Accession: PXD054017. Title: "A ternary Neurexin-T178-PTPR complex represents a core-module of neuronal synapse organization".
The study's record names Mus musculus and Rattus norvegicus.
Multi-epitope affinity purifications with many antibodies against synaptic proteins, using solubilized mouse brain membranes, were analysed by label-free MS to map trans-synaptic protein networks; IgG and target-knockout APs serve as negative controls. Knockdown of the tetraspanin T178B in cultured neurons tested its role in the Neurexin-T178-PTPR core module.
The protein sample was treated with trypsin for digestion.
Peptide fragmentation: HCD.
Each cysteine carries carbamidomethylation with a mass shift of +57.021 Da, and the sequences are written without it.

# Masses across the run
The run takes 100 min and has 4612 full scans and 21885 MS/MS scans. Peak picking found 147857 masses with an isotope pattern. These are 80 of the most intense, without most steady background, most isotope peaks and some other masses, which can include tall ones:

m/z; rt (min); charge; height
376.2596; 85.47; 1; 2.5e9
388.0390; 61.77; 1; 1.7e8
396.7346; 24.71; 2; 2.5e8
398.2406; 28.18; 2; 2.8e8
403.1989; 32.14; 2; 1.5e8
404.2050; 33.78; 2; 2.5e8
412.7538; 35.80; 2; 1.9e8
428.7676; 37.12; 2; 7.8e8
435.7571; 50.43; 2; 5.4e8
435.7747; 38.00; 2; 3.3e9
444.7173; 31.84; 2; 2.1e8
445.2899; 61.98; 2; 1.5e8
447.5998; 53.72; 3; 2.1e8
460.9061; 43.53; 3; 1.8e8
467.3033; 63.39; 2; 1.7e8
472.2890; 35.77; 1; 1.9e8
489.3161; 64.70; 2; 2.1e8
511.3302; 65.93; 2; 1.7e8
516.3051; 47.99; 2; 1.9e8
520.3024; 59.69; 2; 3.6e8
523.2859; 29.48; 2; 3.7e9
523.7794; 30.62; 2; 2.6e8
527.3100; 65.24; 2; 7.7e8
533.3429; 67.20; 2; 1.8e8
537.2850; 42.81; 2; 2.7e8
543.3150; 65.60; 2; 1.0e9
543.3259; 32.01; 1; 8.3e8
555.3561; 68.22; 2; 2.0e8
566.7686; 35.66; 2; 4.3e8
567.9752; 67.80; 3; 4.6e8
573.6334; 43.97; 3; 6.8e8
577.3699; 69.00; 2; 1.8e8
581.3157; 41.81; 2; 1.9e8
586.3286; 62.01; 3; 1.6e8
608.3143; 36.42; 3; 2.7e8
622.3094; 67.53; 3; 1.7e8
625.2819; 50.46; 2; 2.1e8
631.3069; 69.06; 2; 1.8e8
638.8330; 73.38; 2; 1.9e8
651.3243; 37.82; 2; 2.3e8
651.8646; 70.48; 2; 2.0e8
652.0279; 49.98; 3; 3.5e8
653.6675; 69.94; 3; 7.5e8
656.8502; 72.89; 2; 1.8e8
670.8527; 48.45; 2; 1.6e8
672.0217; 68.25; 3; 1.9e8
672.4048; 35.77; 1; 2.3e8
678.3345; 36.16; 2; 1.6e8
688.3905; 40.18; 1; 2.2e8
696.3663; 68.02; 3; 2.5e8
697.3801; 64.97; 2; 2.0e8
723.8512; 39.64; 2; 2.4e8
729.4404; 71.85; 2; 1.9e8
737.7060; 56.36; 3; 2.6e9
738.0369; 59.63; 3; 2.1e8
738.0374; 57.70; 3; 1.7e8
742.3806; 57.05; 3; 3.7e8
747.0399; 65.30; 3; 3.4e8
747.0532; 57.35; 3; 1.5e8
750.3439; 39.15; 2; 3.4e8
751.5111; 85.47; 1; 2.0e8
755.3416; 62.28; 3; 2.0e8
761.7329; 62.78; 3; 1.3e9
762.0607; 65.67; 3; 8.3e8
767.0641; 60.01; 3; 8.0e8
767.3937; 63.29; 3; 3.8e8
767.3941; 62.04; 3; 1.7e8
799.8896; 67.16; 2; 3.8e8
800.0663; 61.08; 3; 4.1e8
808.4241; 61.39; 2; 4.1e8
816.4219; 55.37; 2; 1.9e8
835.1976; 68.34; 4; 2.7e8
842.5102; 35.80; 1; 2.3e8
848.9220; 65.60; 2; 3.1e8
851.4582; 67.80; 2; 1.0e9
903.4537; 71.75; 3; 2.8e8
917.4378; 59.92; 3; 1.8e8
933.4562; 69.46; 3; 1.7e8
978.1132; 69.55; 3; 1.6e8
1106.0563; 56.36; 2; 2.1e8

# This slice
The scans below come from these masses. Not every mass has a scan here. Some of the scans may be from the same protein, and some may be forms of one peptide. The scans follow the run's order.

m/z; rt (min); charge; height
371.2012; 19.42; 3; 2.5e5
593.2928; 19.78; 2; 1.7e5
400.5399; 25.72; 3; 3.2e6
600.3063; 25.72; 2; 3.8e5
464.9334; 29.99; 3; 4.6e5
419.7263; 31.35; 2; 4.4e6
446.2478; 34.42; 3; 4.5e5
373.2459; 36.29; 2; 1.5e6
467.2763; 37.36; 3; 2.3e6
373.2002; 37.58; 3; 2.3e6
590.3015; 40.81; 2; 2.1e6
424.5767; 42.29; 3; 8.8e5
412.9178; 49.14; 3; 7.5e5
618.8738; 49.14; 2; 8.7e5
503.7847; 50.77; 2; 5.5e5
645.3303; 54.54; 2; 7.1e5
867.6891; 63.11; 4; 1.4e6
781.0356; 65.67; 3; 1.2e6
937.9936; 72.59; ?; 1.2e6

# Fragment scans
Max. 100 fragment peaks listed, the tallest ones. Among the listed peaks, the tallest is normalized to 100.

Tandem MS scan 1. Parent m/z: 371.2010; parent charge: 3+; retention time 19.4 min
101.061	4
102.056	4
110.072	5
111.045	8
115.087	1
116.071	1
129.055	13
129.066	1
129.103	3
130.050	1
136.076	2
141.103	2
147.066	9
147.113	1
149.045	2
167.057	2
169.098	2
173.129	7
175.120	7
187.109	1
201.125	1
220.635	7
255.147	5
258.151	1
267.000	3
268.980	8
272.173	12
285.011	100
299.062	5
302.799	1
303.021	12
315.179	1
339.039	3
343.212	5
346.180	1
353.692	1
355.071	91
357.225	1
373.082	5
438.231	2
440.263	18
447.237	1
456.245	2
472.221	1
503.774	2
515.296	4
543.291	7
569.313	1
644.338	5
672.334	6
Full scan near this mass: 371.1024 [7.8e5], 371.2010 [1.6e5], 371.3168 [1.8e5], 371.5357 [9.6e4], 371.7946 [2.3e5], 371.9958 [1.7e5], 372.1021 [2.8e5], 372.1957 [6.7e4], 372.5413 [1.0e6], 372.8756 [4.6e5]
Peptide call: SLRGEEPAPR (confidence 0.99)
Peak annotations: y4 = 440.263, y2 = 272.173, a2 = 173.129, b5 = 543.291, y4²⁺ = 220.635, y1 = 175.120, b6 = 672.334, y2-NH3 = 255.147, y3 = 343.212, a6 = 644.338, Imm-E = 102.056, a5 = 515.296, y8²⁺ = 456.245, y9-H2O²⁺ = 503.774, int(RGEE) = 472.221, b3 = 357.225, b2 = 201.125, y8-H2O²⁺ = 447.237

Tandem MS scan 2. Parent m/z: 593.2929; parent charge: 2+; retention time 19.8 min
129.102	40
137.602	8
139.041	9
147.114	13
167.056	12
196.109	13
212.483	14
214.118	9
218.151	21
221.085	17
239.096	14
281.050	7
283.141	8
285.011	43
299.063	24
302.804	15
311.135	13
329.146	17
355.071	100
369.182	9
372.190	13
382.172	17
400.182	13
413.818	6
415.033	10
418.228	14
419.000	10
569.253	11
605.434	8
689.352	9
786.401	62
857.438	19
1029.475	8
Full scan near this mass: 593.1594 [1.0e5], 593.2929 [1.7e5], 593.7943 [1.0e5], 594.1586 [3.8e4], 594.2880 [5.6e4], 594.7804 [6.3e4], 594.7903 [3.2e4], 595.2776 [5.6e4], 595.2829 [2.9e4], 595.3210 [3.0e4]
Peptide call: (+27.99)-KGDAPAAEAEAK (confidence 0.80); or K(+27.99)GDAPAAEAEAK (confidence 0.10)
Localization is not certain.
Peak annotations for the first candidate: y8 = 786.401, a1 = 129.102, y2 = 218.151, y9 = 857.438, b4-H2O = 382.172, b3 = 329.146, y4 = 418.228, b3-H2O = 311.135, a4 = 372.190, b4 = 400.182, y1 = 147.114, b2-H2O = 196.109, b2 = 214.118, y7 = 689.352, y11 = 1029.475

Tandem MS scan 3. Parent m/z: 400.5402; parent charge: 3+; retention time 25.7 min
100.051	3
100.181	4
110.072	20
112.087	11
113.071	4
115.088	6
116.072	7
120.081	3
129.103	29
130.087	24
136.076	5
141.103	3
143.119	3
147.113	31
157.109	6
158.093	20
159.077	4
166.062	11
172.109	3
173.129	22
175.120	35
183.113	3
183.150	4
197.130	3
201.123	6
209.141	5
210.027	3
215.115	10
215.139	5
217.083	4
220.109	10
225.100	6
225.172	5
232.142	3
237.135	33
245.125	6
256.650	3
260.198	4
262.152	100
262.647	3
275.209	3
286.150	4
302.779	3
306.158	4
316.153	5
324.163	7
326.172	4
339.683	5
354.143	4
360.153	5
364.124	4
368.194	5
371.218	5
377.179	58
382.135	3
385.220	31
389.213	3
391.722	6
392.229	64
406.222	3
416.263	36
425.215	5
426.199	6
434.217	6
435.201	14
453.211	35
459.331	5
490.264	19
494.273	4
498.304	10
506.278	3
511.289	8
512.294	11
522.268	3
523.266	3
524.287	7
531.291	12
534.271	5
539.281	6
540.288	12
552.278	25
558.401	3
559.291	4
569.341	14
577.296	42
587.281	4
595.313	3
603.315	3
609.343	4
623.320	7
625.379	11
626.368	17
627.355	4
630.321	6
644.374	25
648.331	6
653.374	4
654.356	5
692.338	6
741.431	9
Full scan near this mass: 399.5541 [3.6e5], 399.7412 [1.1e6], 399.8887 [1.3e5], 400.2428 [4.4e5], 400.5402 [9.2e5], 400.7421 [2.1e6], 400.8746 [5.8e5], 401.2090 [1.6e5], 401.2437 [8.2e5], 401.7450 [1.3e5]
Peptide call: VHSEVASLDSR (confidence 0.99)
Peak annotations: y2 = 262.152, y3 = 377.179, y5 = 577.296, b4 = 453.211, y1 = 175.120, b2 = 237.135, b5 = 552.278, int(SL-CO) = 173.129, y1-NH3 = 158.093, Imm-H = 110.072, y4 = 490.264, b4-H2O = 435.201, Imm-R-NH3 = 112.087, a5 = 524.287, b6 = 623.320, y6 = 648.331, y2-NH3 = 245.125, y6-H2O = 630.321, b7-H2O = 692.338, int(HS) = 225.100, int(SL) = 201.123, y1-H2O = 157.109, b5-H2O = 534.271, a4 = 425.215, y3-NH3 = 360.153, a2 = 209.141, int(SEV) = 316.153, int(AS) = 159.077, int(SE) = 217.083, int(HSE) = 354.143, b3-H2O = 306.158, int(SL-H2O) = 183.113
Apparently also in the isolation window: RLDIAGR (2+, m/z 400.74): y2 = 232.142, b3 = 385.220, y4 = 416.263, b4 = 498.304, y5 = 531.291, b5 = 569.341, b6 = 626.368, y6 = 644.374

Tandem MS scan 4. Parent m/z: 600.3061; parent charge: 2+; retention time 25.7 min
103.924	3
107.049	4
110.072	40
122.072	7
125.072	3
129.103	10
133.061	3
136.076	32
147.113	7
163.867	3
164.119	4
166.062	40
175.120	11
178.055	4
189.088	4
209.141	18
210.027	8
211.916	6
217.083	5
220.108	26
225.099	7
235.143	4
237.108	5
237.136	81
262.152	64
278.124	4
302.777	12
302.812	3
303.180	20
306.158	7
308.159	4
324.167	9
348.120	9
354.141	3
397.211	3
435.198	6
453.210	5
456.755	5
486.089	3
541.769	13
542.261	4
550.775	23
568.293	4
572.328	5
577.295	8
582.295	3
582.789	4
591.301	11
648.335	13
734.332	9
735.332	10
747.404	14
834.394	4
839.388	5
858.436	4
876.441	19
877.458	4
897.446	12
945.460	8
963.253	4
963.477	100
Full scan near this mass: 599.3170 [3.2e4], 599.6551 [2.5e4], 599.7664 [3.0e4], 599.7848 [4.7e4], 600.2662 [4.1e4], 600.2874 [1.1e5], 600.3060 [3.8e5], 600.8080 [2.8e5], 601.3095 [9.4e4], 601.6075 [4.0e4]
Same neutral mass as scan 3, at another charge and at about the same time. Shared peaks include scan 3's b2, b4, y1, y2, y5 and y6.
Peptide call: VHSEVASLDSR (confidence 0.99)
Peak annotations: y9 = 963.477, b2 = 237.136, y2 = 262.152, Imm-H = 110.072, y10²⁺ = 550.775, y8 = 876.441, a2 = 209.141, y7 = 747.404, y10-H2O²⁺ = 541.769, y6 = 648.335, y1 = 175.120, precursor-H2O²⁺ = 591.301, b3 = 324.167, y5 = 577.295, y9-H2O = 945.460, b3-H2O = 306.158, int(HS) = 225.099, b4-H2O = 435.198, b4 = 453.210, int(SE) = 217.083, y8-H2O = 858.436, y10-NH3²⁺ = 542.261, int(SE-CO) = 189.088, int(HSE) = 354.141

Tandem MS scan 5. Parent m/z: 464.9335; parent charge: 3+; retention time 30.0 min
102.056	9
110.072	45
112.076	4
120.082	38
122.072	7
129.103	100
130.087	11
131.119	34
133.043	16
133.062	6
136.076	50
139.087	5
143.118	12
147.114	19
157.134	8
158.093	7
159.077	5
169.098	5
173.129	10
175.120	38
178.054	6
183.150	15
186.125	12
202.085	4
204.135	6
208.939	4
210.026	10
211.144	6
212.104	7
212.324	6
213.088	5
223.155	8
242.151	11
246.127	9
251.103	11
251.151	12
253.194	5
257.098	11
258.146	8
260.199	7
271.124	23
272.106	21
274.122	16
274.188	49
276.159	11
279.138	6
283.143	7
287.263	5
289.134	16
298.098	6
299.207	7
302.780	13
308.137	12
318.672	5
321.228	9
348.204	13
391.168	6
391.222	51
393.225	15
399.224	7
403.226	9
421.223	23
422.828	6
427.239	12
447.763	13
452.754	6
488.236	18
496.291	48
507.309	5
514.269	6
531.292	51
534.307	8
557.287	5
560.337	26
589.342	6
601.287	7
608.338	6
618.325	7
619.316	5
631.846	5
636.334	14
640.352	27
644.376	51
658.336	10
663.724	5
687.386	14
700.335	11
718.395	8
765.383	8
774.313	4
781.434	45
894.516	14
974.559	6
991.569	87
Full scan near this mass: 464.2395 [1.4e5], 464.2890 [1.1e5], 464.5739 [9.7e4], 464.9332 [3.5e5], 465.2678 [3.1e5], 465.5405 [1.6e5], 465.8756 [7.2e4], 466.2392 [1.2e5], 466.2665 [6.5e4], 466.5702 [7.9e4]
Peptide call: ICKPLHIQEVR (confidence 0.99)
Peak annotations: y8 = 991.569, y4 = 531.292, y6²⁺ = 391.222, y5 = 644.376, y2 = 274.188, y8²⁺ = 496.291, y6 = 781.434, Imm-H = 110.072, y1 = 175.120, y10²⁺ = 640.352, y9²⁺ = 560.337, b2 = 274.122, Imm-C(cam) = 133.043, int(CK) = 289.134, int(PL-CO) = 183.150, y7 = 894.516, y7²⁺ = 447.763, int(PLH) = 348.204, int(LH) = 251.151, y10³⁺ = 427.239, int(IQ) = 242.151, a2 = 246.127, y3 = 403.226, Imm-E = 102.056, int(PLHIQE) = 718.395, int(LH-CO) = 223.155, y1-NH3 = 158.093, y4-NH3 = 514.269, int(PL) = 211.144, y10-NH3²⁺ = 631.846

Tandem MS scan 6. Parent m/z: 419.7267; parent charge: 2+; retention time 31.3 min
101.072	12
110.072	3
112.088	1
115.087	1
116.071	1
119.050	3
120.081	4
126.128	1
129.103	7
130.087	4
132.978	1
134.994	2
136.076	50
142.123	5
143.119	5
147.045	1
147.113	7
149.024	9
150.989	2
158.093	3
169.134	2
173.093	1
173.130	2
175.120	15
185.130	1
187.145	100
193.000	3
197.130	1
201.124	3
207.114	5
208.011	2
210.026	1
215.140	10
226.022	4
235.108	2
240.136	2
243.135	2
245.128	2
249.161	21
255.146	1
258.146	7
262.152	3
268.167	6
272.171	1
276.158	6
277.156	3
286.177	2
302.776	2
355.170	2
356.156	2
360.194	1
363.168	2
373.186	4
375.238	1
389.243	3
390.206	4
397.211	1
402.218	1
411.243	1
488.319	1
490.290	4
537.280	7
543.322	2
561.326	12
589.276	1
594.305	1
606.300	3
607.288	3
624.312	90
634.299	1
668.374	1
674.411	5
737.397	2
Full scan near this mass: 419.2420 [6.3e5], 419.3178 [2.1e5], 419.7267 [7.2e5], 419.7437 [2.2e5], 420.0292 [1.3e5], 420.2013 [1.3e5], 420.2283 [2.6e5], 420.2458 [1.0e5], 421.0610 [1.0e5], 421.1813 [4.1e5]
Peptide call: TISFQSR (confidence 0.99)
Peak annotations: a2 = 187.145, y5 = 624.312, y1 = 175.120, Imm-Q = 101.072, b2 = 215.140, y4 = 537.280, int(SF-CO) = 207.114, Imm-F = 120.081, y3-NH3 = 373.186, y1-NH3 = 158.093, y2 = 262.152, y5-H2O = 606.300, int(IS) = 201.124, y5-NH3 = 607.288, y2-NH3 = 245.128, y6 = 737.397, int(SF) = 235.108, int(SFQ) = 363.168, int(IS-CO) = 173.130, y6-H2O²⁺ = 360.194, Imm-R-NH3 = 112.088, b2-H2O = 197.130
Apparently also in the isolation window: YLATIEK (2+, m/z 419.24): y1 = 147.113, y2 = 276.158, b2 = 277.156, y3 = 389.243, y4 = 490.290, y5 = 561.326, y6 = 674.411

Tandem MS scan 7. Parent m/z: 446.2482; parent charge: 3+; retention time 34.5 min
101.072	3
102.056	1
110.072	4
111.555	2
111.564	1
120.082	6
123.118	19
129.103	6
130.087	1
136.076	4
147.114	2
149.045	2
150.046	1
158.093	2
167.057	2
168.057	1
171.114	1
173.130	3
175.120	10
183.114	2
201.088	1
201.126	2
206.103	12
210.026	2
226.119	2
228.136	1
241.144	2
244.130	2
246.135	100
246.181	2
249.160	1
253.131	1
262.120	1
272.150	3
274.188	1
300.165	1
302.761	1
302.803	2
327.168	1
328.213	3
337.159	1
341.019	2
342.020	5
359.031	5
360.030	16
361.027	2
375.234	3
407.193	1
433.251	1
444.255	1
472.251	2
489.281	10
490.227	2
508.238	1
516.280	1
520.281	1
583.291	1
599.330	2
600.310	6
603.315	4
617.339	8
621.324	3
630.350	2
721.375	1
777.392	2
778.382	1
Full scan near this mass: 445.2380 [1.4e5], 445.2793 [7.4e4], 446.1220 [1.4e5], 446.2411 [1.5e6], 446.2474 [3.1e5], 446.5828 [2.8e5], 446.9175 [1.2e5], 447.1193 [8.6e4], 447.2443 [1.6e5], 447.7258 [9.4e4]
Peptide call: DKYLTVQNTVR (confidence 0.99)
Peak annotations: y4 = 489.281, y1 = 175.120, y5 = 617.339, y5-NH3 = 600.310, b5-H2O = 603.315, Imm-Y = 136.076, Imm-Q = 101.072, y3 = 375.234, b5 = 621.324, y1-NH3 = 158.093, b2-H2O = 226.119, y4-NH3 = 472.251, b2 = 244.130, y5-H2O = 599.330, y2 = 274.188, b4 = 520.281, b3 = 407.193, y5-H2O²⁺ = 300.165

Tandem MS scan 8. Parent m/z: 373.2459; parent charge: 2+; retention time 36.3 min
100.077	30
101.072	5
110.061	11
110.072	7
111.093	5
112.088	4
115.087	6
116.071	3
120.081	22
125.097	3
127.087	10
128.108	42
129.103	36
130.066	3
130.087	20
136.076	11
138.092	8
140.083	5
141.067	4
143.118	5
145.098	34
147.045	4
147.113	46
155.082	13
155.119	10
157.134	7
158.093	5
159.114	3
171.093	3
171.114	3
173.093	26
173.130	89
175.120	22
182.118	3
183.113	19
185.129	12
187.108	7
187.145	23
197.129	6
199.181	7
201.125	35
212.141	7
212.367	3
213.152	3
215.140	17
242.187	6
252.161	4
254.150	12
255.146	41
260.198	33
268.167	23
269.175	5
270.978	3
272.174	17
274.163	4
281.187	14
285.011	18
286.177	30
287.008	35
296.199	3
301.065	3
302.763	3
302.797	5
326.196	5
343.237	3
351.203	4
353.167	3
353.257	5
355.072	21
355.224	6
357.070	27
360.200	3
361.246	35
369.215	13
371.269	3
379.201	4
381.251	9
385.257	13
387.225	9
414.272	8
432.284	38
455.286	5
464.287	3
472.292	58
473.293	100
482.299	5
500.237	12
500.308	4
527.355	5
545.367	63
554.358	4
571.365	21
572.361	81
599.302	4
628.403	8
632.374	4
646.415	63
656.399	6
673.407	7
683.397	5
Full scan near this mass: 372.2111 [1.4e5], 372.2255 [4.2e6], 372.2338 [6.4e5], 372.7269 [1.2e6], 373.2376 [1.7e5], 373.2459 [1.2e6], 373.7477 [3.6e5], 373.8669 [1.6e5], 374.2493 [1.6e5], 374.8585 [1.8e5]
Peptide call: VTLATLK (confidence 0.98)
Peak annotations: a2 = 173.130, y6 = 646.415, y5 = 545.367, y1 = 147.113, y4 = 432.284, y1-H2O = 129.103, b2 = 201.125, y3 = 361.246, y2 = 260.198, int(TLA) = 286.177, int(TLA-H2O) = 268.167, y1-NH3 = 130.087, b2-H2O = 183.113, int(TLAT) = 387.225, y4-H2O = 414.272, y6-H2O = 628.403, y2-H2O = 242.187, y5-H2O = 527.355, b3-H2O = 296.199, y3-H2O = 343.237

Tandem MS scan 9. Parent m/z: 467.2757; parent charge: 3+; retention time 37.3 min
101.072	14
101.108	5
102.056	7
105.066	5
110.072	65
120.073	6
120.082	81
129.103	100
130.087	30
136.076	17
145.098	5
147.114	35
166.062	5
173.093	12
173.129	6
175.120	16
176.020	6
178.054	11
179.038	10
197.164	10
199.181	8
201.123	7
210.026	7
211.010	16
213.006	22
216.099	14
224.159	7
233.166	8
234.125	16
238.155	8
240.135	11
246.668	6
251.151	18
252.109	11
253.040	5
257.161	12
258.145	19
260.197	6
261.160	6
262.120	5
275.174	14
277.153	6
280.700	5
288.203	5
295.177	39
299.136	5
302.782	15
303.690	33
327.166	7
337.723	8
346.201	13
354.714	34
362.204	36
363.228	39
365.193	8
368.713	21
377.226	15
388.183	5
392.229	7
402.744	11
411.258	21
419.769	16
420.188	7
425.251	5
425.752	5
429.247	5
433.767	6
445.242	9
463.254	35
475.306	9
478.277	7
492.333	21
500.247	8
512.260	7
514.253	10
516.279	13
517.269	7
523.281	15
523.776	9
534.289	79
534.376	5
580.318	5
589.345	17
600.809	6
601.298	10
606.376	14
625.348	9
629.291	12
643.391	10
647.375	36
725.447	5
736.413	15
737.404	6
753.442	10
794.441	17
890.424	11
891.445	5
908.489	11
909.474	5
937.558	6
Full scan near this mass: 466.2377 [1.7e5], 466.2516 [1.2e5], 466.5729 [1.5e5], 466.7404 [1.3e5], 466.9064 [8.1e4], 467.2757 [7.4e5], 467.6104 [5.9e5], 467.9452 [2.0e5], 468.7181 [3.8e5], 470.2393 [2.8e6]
Peptide call: KLLHNFLATSQK (confidence 0.99)
Peak annotations: y1-H2O = 129.103, Imm-F = 120.082, y5 = 534.289, Imm-H = 110.072, b5-NH3²⁺ = 295.177, y6 = 647.375, y3 = 362.204, y1 = 147.114, y4 = 463.254, b5²⁺ = 303.690, y1-NH3 = 130.087, b4 = 492.333, b6-NH3²⁺ = 368.713, y2-NH3 = 258.145, int(LH) = 251.151, b5-NH3 = 589.345, y7 = 794.441, int(NF-CO) = 234.125, b6-NH3 = 736.413, b6²⁺ = 377.226, y9²⁺ = 523.281, b5 = 606.376, y2 = 275.174, Imm-Q = 101.072, int(SQ) = 216.099, y5-H2O = 516.279, y3-NH3²⁺ = 173.093, y2-H2O = 257.161, int(HN) = 252.109, y8 = 908.489, b6 = 753.442, b4-NH3 = 475.306, y4-H2O = 445.242, int(LHN) = 365.193, b4-NH3²⁺ = 238.155, int(FL-CO) = 233.166, y5-NH3 = 517.269, int(LHNF) = 512.260, int(LLHN) = 478.277, b7²⁺ = 433.767, int(FL) = 261.160, b4²⁺ = 246.668, b8 = 937.558, b7-NH3²⁺ isotope = 425.752, b7-NH3²⁺ = 425.251, a1 = 101.108, int(NF) = 262.120, a6 = 725.447, int(ATSQ) = 388.183

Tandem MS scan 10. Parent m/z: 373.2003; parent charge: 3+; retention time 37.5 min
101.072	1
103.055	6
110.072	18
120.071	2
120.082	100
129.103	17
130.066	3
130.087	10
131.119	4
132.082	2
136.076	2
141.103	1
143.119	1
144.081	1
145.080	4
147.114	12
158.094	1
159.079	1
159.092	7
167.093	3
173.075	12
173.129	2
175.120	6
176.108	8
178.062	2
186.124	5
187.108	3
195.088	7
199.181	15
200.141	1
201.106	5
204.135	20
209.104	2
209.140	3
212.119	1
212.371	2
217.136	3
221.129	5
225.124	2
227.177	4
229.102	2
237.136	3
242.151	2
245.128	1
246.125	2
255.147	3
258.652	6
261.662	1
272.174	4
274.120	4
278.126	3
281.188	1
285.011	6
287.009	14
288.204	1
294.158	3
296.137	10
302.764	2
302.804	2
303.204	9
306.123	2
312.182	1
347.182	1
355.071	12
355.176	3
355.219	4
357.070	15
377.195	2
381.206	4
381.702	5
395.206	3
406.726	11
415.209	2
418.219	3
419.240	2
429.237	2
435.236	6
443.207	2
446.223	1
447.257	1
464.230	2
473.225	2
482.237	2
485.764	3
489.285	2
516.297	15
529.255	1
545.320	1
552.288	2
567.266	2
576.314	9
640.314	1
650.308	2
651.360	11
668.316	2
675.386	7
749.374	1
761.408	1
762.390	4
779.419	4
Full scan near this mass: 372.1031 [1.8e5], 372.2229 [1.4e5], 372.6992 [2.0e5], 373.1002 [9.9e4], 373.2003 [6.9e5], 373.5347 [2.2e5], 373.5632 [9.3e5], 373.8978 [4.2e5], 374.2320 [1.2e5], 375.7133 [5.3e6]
Peptide call: FTGHVSWVGK (confidence 0.99)
Peak annotations: Imm-F = 120.082, y2 = 204.135, Imm-H = 110.072, y1-H2O = 129.103, y1 = 147.114, y7²⁺ = 406.726, int(TGH) = 296.137, y1-NH3 = 130.087, y5 = 576.314, y3 = 303.204, y6 = 675.386, int(GH) = 195.088, Imm-W = 159.092, y8²⁺ = 435.236, a2 = 221.129, y2-H2O = 186.124, int(SW) = 274.120, int(HV-CO) = 209.140, int(HV) = 237.136, int(TGHV) = 395.206, int(GH-CO) = 167.093, int(TGH-H2O) = 278.126, y9²⁺ = 485.764, y2-NH3 = 187.108, int(GHV) = 294.158, int(SW-CO) = 246.125, y4 = 489.285, b4 = 443.207, a4 = 415.209

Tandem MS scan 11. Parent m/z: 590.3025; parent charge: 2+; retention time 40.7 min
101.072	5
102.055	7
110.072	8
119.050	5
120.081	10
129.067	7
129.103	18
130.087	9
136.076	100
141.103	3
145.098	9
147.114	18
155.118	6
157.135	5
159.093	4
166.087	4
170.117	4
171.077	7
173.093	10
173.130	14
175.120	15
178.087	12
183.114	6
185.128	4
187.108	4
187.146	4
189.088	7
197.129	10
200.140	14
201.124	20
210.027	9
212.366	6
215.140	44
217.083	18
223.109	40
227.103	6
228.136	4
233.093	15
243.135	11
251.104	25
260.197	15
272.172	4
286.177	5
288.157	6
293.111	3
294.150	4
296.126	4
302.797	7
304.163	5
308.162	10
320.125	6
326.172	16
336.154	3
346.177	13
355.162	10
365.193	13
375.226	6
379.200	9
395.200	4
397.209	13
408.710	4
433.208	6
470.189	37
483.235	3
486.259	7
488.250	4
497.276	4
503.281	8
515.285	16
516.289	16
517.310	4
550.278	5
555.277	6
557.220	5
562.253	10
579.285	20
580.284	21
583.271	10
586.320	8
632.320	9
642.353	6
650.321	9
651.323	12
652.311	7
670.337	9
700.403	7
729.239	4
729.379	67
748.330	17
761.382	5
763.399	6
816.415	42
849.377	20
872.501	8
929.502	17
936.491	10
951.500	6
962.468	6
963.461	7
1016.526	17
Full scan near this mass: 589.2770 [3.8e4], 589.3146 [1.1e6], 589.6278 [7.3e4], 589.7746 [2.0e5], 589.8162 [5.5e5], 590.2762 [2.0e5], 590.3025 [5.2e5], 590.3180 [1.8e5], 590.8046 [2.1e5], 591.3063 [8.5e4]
Peptide call: YSLSPEQDIK (confidence 0.99)
Peak annotations: Imm-Y = 136.076, y6 = 729.379, y7 = 816.415, a2 = 223.109, int(PEQD) = 470.189, b2 = 251.104, y1 = 147.114, y1-H2O = 129.103, y9 = 1016.526, y8 = 929.502, y2 = 260.197, b2-H2O = 233.093, b3-H2O = 346.177, y6²⁺ = 365.193, int(PEQ) = 355.162, int(PEQDI) = 583.271, y1-NH3 = 130.087, y5 = 632.320, y4 = 503.281, y4-NH3 = 486.259, Imm-E = 102.055, b4-H2O = 433.208, y3 = 375.226, int(SLS) = 288.157, Imm-Q = 101.072, y7²⁺ = 408.710
Apparently also in the isolation window: EITALAPSTM(+15.99)K (2+, m/z 589.31): b2 = 243.135, y2 = 294.150, y3 = 395.200, y5 = 579.285, y6 = 650.321, y7 = 763.399

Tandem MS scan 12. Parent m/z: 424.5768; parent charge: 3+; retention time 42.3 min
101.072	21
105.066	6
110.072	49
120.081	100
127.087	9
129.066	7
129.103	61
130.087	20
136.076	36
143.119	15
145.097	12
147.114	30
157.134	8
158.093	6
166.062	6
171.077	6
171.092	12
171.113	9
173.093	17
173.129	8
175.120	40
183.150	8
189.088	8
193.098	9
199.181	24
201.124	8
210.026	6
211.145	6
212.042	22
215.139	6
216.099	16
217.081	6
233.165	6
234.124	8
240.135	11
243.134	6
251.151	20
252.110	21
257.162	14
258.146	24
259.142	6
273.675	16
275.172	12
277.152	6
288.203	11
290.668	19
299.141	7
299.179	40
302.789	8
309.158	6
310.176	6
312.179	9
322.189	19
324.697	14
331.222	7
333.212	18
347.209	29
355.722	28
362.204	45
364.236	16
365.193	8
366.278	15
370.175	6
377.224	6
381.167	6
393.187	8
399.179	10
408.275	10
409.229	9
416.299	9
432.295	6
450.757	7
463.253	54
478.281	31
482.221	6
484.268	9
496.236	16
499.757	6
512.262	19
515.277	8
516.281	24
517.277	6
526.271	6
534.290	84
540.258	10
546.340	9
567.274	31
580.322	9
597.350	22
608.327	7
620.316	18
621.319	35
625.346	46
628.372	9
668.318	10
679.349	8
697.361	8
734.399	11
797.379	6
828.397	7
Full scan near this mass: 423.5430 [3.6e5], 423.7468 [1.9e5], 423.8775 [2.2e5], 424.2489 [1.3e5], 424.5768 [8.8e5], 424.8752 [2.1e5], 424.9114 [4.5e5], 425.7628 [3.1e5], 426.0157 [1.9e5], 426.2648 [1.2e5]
Compared with scan 9, the neutral mass is about 128.10 Da lighter. Shared peaks include scan 9's y1, y2, y3, y4 and y5. Moved by the same mass: scan 9's b4 to 364.236 (b3 here), b5 to 478.281 (b4 here), b6 to 625.346 (b5 here).
Peptide call: LLHNFLATSQK (confidence 0.98)
Peak annotations: Imm-F = 120.081, y5 = 534.290, y1-H2O = 129.103, y4 = 463.253, Imm-H = 110.072, b5 = 625.346, y3 = 362.204, b4 = 478.281, y1 = 147.114, y5-H2O = 516.281, a2 = 199.181, y2-NH3 = 258.146, a5 = 597.350, Imm-Q = 101.072, y1-NH3 = 130.087, int(LHNF) = 512.262, y3-NH3²⁺ = 173.093, b3 = 364.236, y2-H2O = 257.162, y2 = 275.172, int(HNF) = 399.179, int(LHN) = 365.193, b5-NH3 = 608.327

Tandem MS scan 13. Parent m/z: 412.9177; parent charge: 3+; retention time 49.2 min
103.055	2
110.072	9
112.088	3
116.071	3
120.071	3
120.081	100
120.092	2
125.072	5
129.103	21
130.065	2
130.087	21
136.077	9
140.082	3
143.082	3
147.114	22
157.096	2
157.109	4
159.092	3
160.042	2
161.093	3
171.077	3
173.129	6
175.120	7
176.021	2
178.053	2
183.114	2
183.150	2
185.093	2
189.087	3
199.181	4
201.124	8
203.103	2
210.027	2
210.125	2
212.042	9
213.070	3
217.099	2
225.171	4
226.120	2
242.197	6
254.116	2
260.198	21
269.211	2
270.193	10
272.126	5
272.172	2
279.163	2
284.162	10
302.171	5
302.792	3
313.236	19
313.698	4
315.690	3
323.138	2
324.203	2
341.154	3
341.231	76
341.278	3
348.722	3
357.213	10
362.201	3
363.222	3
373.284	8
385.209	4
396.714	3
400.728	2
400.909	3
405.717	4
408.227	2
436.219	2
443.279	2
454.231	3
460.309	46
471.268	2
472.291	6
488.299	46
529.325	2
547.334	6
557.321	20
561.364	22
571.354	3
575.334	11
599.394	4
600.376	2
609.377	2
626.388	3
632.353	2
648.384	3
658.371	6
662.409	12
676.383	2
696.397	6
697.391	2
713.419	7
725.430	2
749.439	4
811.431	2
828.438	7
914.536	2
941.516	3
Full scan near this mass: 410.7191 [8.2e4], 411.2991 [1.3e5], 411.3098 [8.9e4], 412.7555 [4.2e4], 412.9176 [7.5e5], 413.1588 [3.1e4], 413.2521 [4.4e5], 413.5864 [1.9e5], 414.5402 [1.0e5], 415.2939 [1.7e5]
Peptide call: RIAFSTTSLLK (confidence 0.99)
Peak annotations: Imm-F = 120.081, b3 = 341.231, b4 = 488.299, y4 = 460.309, y1 = 147.114, y5 = 561.364, y1-H2O = 129.103, y1-NH3 = 130.087, y2 = 260.198, b5-H2O = 557.321, a3 = 313.236, y6 = 662.409, b5 = 575.334, b2 = 270.193, int(TSL-H2O) = 284.162, y3 = 373.284, int(SL) = 201.124, b6-H2O = 658.371, a5 = 547.334, a2 = 242.197, int(SL-CO) = 173.129, int(TSL) = 302.171, y7 = 749.439, a6 = 648.384, Imm-R-NH3 = 112.088, int(ST-CO) = 161.093, int(ST-H2O) = 171.077, int(ST) = 189.087, b4-NH3 = 471.268, b6 = 676.383, int(TT-H2O) = 185.093, int(TT) = 203.103, int(SL-H2O) = 183.114, b5-H2O²⁺ = 279.163, b3-NH3 = 324.203

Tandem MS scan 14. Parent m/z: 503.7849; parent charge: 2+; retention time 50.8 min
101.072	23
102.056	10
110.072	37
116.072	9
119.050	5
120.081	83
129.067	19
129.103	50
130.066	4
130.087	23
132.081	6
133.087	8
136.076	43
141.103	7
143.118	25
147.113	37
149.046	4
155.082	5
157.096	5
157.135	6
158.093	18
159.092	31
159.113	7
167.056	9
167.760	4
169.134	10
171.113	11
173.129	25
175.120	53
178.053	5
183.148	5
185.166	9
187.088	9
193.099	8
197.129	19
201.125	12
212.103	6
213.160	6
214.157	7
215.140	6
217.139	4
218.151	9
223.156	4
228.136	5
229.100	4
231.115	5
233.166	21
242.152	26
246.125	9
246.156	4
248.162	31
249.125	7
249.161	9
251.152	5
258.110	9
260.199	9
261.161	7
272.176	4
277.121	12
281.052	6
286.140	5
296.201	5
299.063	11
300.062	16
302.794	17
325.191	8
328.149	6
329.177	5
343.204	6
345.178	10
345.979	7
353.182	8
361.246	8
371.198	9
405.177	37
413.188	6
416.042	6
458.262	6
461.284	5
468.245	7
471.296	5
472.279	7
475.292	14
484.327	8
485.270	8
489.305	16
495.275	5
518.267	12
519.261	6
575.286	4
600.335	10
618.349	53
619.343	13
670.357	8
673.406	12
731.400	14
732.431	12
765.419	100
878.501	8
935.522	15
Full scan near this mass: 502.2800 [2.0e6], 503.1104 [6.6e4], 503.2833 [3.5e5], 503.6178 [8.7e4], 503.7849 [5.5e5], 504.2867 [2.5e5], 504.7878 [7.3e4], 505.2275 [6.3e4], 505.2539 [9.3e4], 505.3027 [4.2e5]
Peptide call: AGLFEQITK (confidence 0.99)
Peak annotations: y6 = 765.419, Imm-F = 120.081, y5 = 618.349, y1-H2O = 129.103, int(FEQ) = 405.177, y1 = 147.113, y2 = 248.162, b3 = 242.152, y1-NH3 = 130.087, a2 = 101.072, b2 = 129.067, y4 = 489.305, y8 = 935.522, b5 = 518.267, Imm-E = 102.056, y5-H2O = 600.335, y7 = 878.501, y3 = 361.246, y4-NH3 = 472.279, a3 = 214.157, y4-H2O = 471.296, precursor-NH3²⁺ = 495.275

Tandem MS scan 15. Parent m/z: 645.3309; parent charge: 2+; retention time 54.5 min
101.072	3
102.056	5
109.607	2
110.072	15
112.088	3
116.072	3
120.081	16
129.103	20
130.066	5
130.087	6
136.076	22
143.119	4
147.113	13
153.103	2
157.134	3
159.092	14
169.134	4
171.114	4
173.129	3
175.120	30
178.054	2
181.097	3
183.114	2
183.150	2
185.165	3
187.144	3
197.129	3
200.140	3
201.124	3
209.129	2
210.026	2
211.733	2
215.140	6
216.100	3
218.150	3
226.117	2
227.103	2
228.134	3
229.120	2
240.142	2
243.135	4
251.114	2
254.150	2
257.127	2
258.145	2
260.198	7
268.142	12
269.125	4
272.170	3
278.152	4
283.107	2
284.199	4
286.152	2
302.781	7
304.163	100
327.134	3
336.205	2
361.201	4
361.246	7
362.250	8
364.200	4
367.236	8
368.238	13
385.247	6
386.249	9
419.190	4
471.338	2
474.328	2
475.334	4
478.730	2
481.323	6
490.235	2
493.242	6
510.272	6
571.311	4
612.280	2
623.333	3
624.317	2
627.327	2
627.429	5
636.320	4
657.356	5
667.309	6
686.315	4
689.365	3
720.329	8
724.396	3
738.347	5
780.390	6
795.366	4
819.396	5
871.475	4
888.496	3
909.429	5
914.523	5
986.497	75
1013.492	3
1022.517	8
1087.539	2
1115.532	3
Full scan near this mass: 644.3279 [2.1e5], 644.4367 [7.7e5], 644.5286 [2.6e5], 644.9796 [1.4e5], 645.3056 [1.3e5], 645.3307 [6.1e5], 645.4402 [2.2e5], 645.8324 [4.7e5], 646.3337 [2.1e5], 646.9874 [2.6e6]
Peptide call: (-17.03)-QRIELTFDER (confidence 0.99)
Peak annotations: y2 = 304.163, b8 = 986.497, y1 = 175.120, Imm-F = 120.081, b2 = 268.142, y8 = 1022.517, int(LT) = 215.140, y5 = 667.309, b4-NH3 = 493.242, b4 = 510.272, y6 = 780.390, y7 = 909.429, Imm-E = 102.056, b3-NH3 = 364.200, precursor-H2O²⁺ = 636.320, b7 = 871.475, int(IE) = 243.135, y3 = 419.190, b6 = 724.396, int(LT-CO) = 187.144, int(LT-H2O) = 197.129, Imm-Q = 101.072, b9 = 1115.532, Imm-R-NH3 = 112.088, y2-H2O = 286.152, a9 = 1087.539, a2 = 240.142, b2-NH3 = 251.114

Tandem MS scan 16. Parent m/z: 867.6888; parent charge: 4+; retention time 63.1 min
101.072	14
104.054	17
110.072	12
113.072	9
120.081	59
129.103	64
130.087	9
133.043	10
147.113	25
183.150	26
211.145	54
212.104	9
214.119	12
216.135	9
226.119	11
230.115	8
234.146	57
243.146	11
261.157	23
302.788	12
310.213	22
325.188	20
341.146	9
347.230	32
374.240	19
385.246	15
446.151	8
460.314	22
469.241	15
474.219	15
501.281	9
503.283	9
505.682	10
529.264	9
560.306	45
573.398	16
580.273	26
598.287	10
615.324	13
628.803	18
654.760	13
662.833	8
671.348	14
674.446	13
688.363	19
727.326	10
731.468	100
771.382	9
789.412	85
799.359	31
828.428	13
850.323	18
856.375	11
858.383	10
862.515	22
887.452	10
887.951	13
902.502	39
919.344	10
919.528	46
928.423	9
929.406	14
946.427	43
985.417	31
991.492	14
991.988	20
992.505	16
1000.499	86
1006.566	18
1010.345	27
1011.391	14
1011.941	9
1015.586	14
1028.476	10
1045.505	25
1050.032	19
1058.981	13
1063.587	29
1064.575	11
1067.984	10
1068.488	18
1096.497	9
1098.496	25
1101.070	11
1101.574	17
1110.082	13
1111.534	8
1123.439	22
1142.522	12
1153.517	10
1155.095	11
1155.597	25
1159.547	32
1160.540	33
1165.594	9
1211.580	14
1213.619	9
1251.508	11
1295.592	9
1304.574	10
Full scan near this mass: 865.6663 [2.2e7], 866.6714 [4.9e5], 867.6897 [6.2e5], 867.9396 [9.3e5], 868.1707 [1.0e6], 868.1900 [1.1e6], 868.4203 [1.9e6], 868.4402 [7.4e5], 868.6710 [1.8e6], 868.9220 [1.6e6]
Peptide call: DSENKGPAFVNPLVPENKEEEELITQGELNK (confidence 0.99)
Peak annotations: y17²⁺ = 1000.499, y7 = 789.412, y1-H2O = 129.103, Imm-F = 120.081, y5 = 560.306, b9 = 946.427, y8 = 902.502, b11 = 1159.547, b8 = 799.359, b11²⁺ = 580.273, y1 = 147.113, y20²⁺ isotope = 1155.597, b10 = 1045.505, y2 = 261.157, int(PLV) = 310.213, int(NPL) = 325.188, y17-NH3²⁺ = 991.988, y18²⁺ = 1050.032, y6 = 688.363, y3 = 374.240, b12²⁺ = 628.803, int(PENK) = 469.241, b9-NH3 = 929.406, y6-NH3 = 671.348, y9 = 1015.586, Imm-Q = 101.072, y17-H2O²⁺ = 991.492, y15²⁺ isotope = 887.951, b11-NH3 = 1142.522, y20²⁺ = 1155.095, int(GPA) = 226.119, y2-H2O = 243.146, b10-NH3 = 1028.476, int(PENKE) = 598.287, int(PENKEE) = 727.326, y15²⁺ = 887.452, y1-NH3 = 130.087, b9-H2O = 928.423, int(PEN) = 341.146, y4 = 503.283, b4 = 446.151
Apparently also in the isolation window: KESESCDCLQGFQLTHSLGGGTGSGM(+15.99)GTLLISK (4+, m/z 868.66): y2 = 234.146, y3 = 347.230, y4 = 460.314, b4 = 474.219, y5 = 573.398, y6 = 674.446, y7 = 731.468

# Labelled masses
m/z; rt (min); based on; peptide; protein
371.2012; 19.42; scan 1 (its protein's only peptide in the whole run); SLRGEEPAPR; Lurap1l (rests on one peptide)
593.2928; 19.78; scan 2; (+27.99)-KGDAPAAEAEAK (site uncertain); Gap43
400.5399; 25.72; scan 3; VHSEVASLDSR; Acot9
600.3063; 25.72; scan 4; VHSEVASLDSR; Acot9
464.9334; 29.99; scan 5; ICKPLHIQEVR; Acot9
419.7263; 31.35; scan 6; TISFQSR; Acot9 (or a close relative)
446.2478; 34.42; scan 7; DKYLTVQNTVR; Acot9
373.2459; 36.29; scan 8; VTLATLK; Npm1
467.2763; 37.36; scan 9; KLLHNFLATSQK; Acot9
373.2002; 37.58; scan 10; FTGHVSWVGK; Acot9
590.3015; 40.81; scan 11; YSLSPEQDIK; Acot9
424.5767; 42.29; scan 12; LLHNFLATSQK; Acot9
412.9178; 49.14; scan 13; RIAFSTTSLLK; Acot9
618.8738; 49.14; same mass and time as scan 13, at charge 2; RIAFSTTSLLK; Acot9
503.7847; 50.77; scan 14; AGLFEQITK; Neto2
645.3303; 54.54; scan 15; (-17.03)-QRIELTFDER; Neto2
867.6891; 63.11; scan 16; DSENKGPAFVNPLVPENKEEEELITQGELNK; Acot9
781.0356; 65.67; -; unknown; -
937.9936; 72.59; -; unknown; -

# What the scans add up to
- Scans 3, 4, 5, 6, 7, 9, 10, 11, 12, 13 and 16: 10 peptides of Acyl-CoA thioesterase 9 (Acot9, F7ETS0, Rattus norvegicus). These scans cover residues 30-40, 64-75, 101-111, 156-175, 213-243, 246-256, 279-285 and 379-389 of its 445 residues. 1 of the peptides could also come from a close relative.
- Scans 14 and 15: 2 peptides of Neuropilin and tolloid-like protein 2 (Neto2, Q8BNJ6, Mus musculus). These scans cover residues 82-91 and 337-345 of its 525 residues.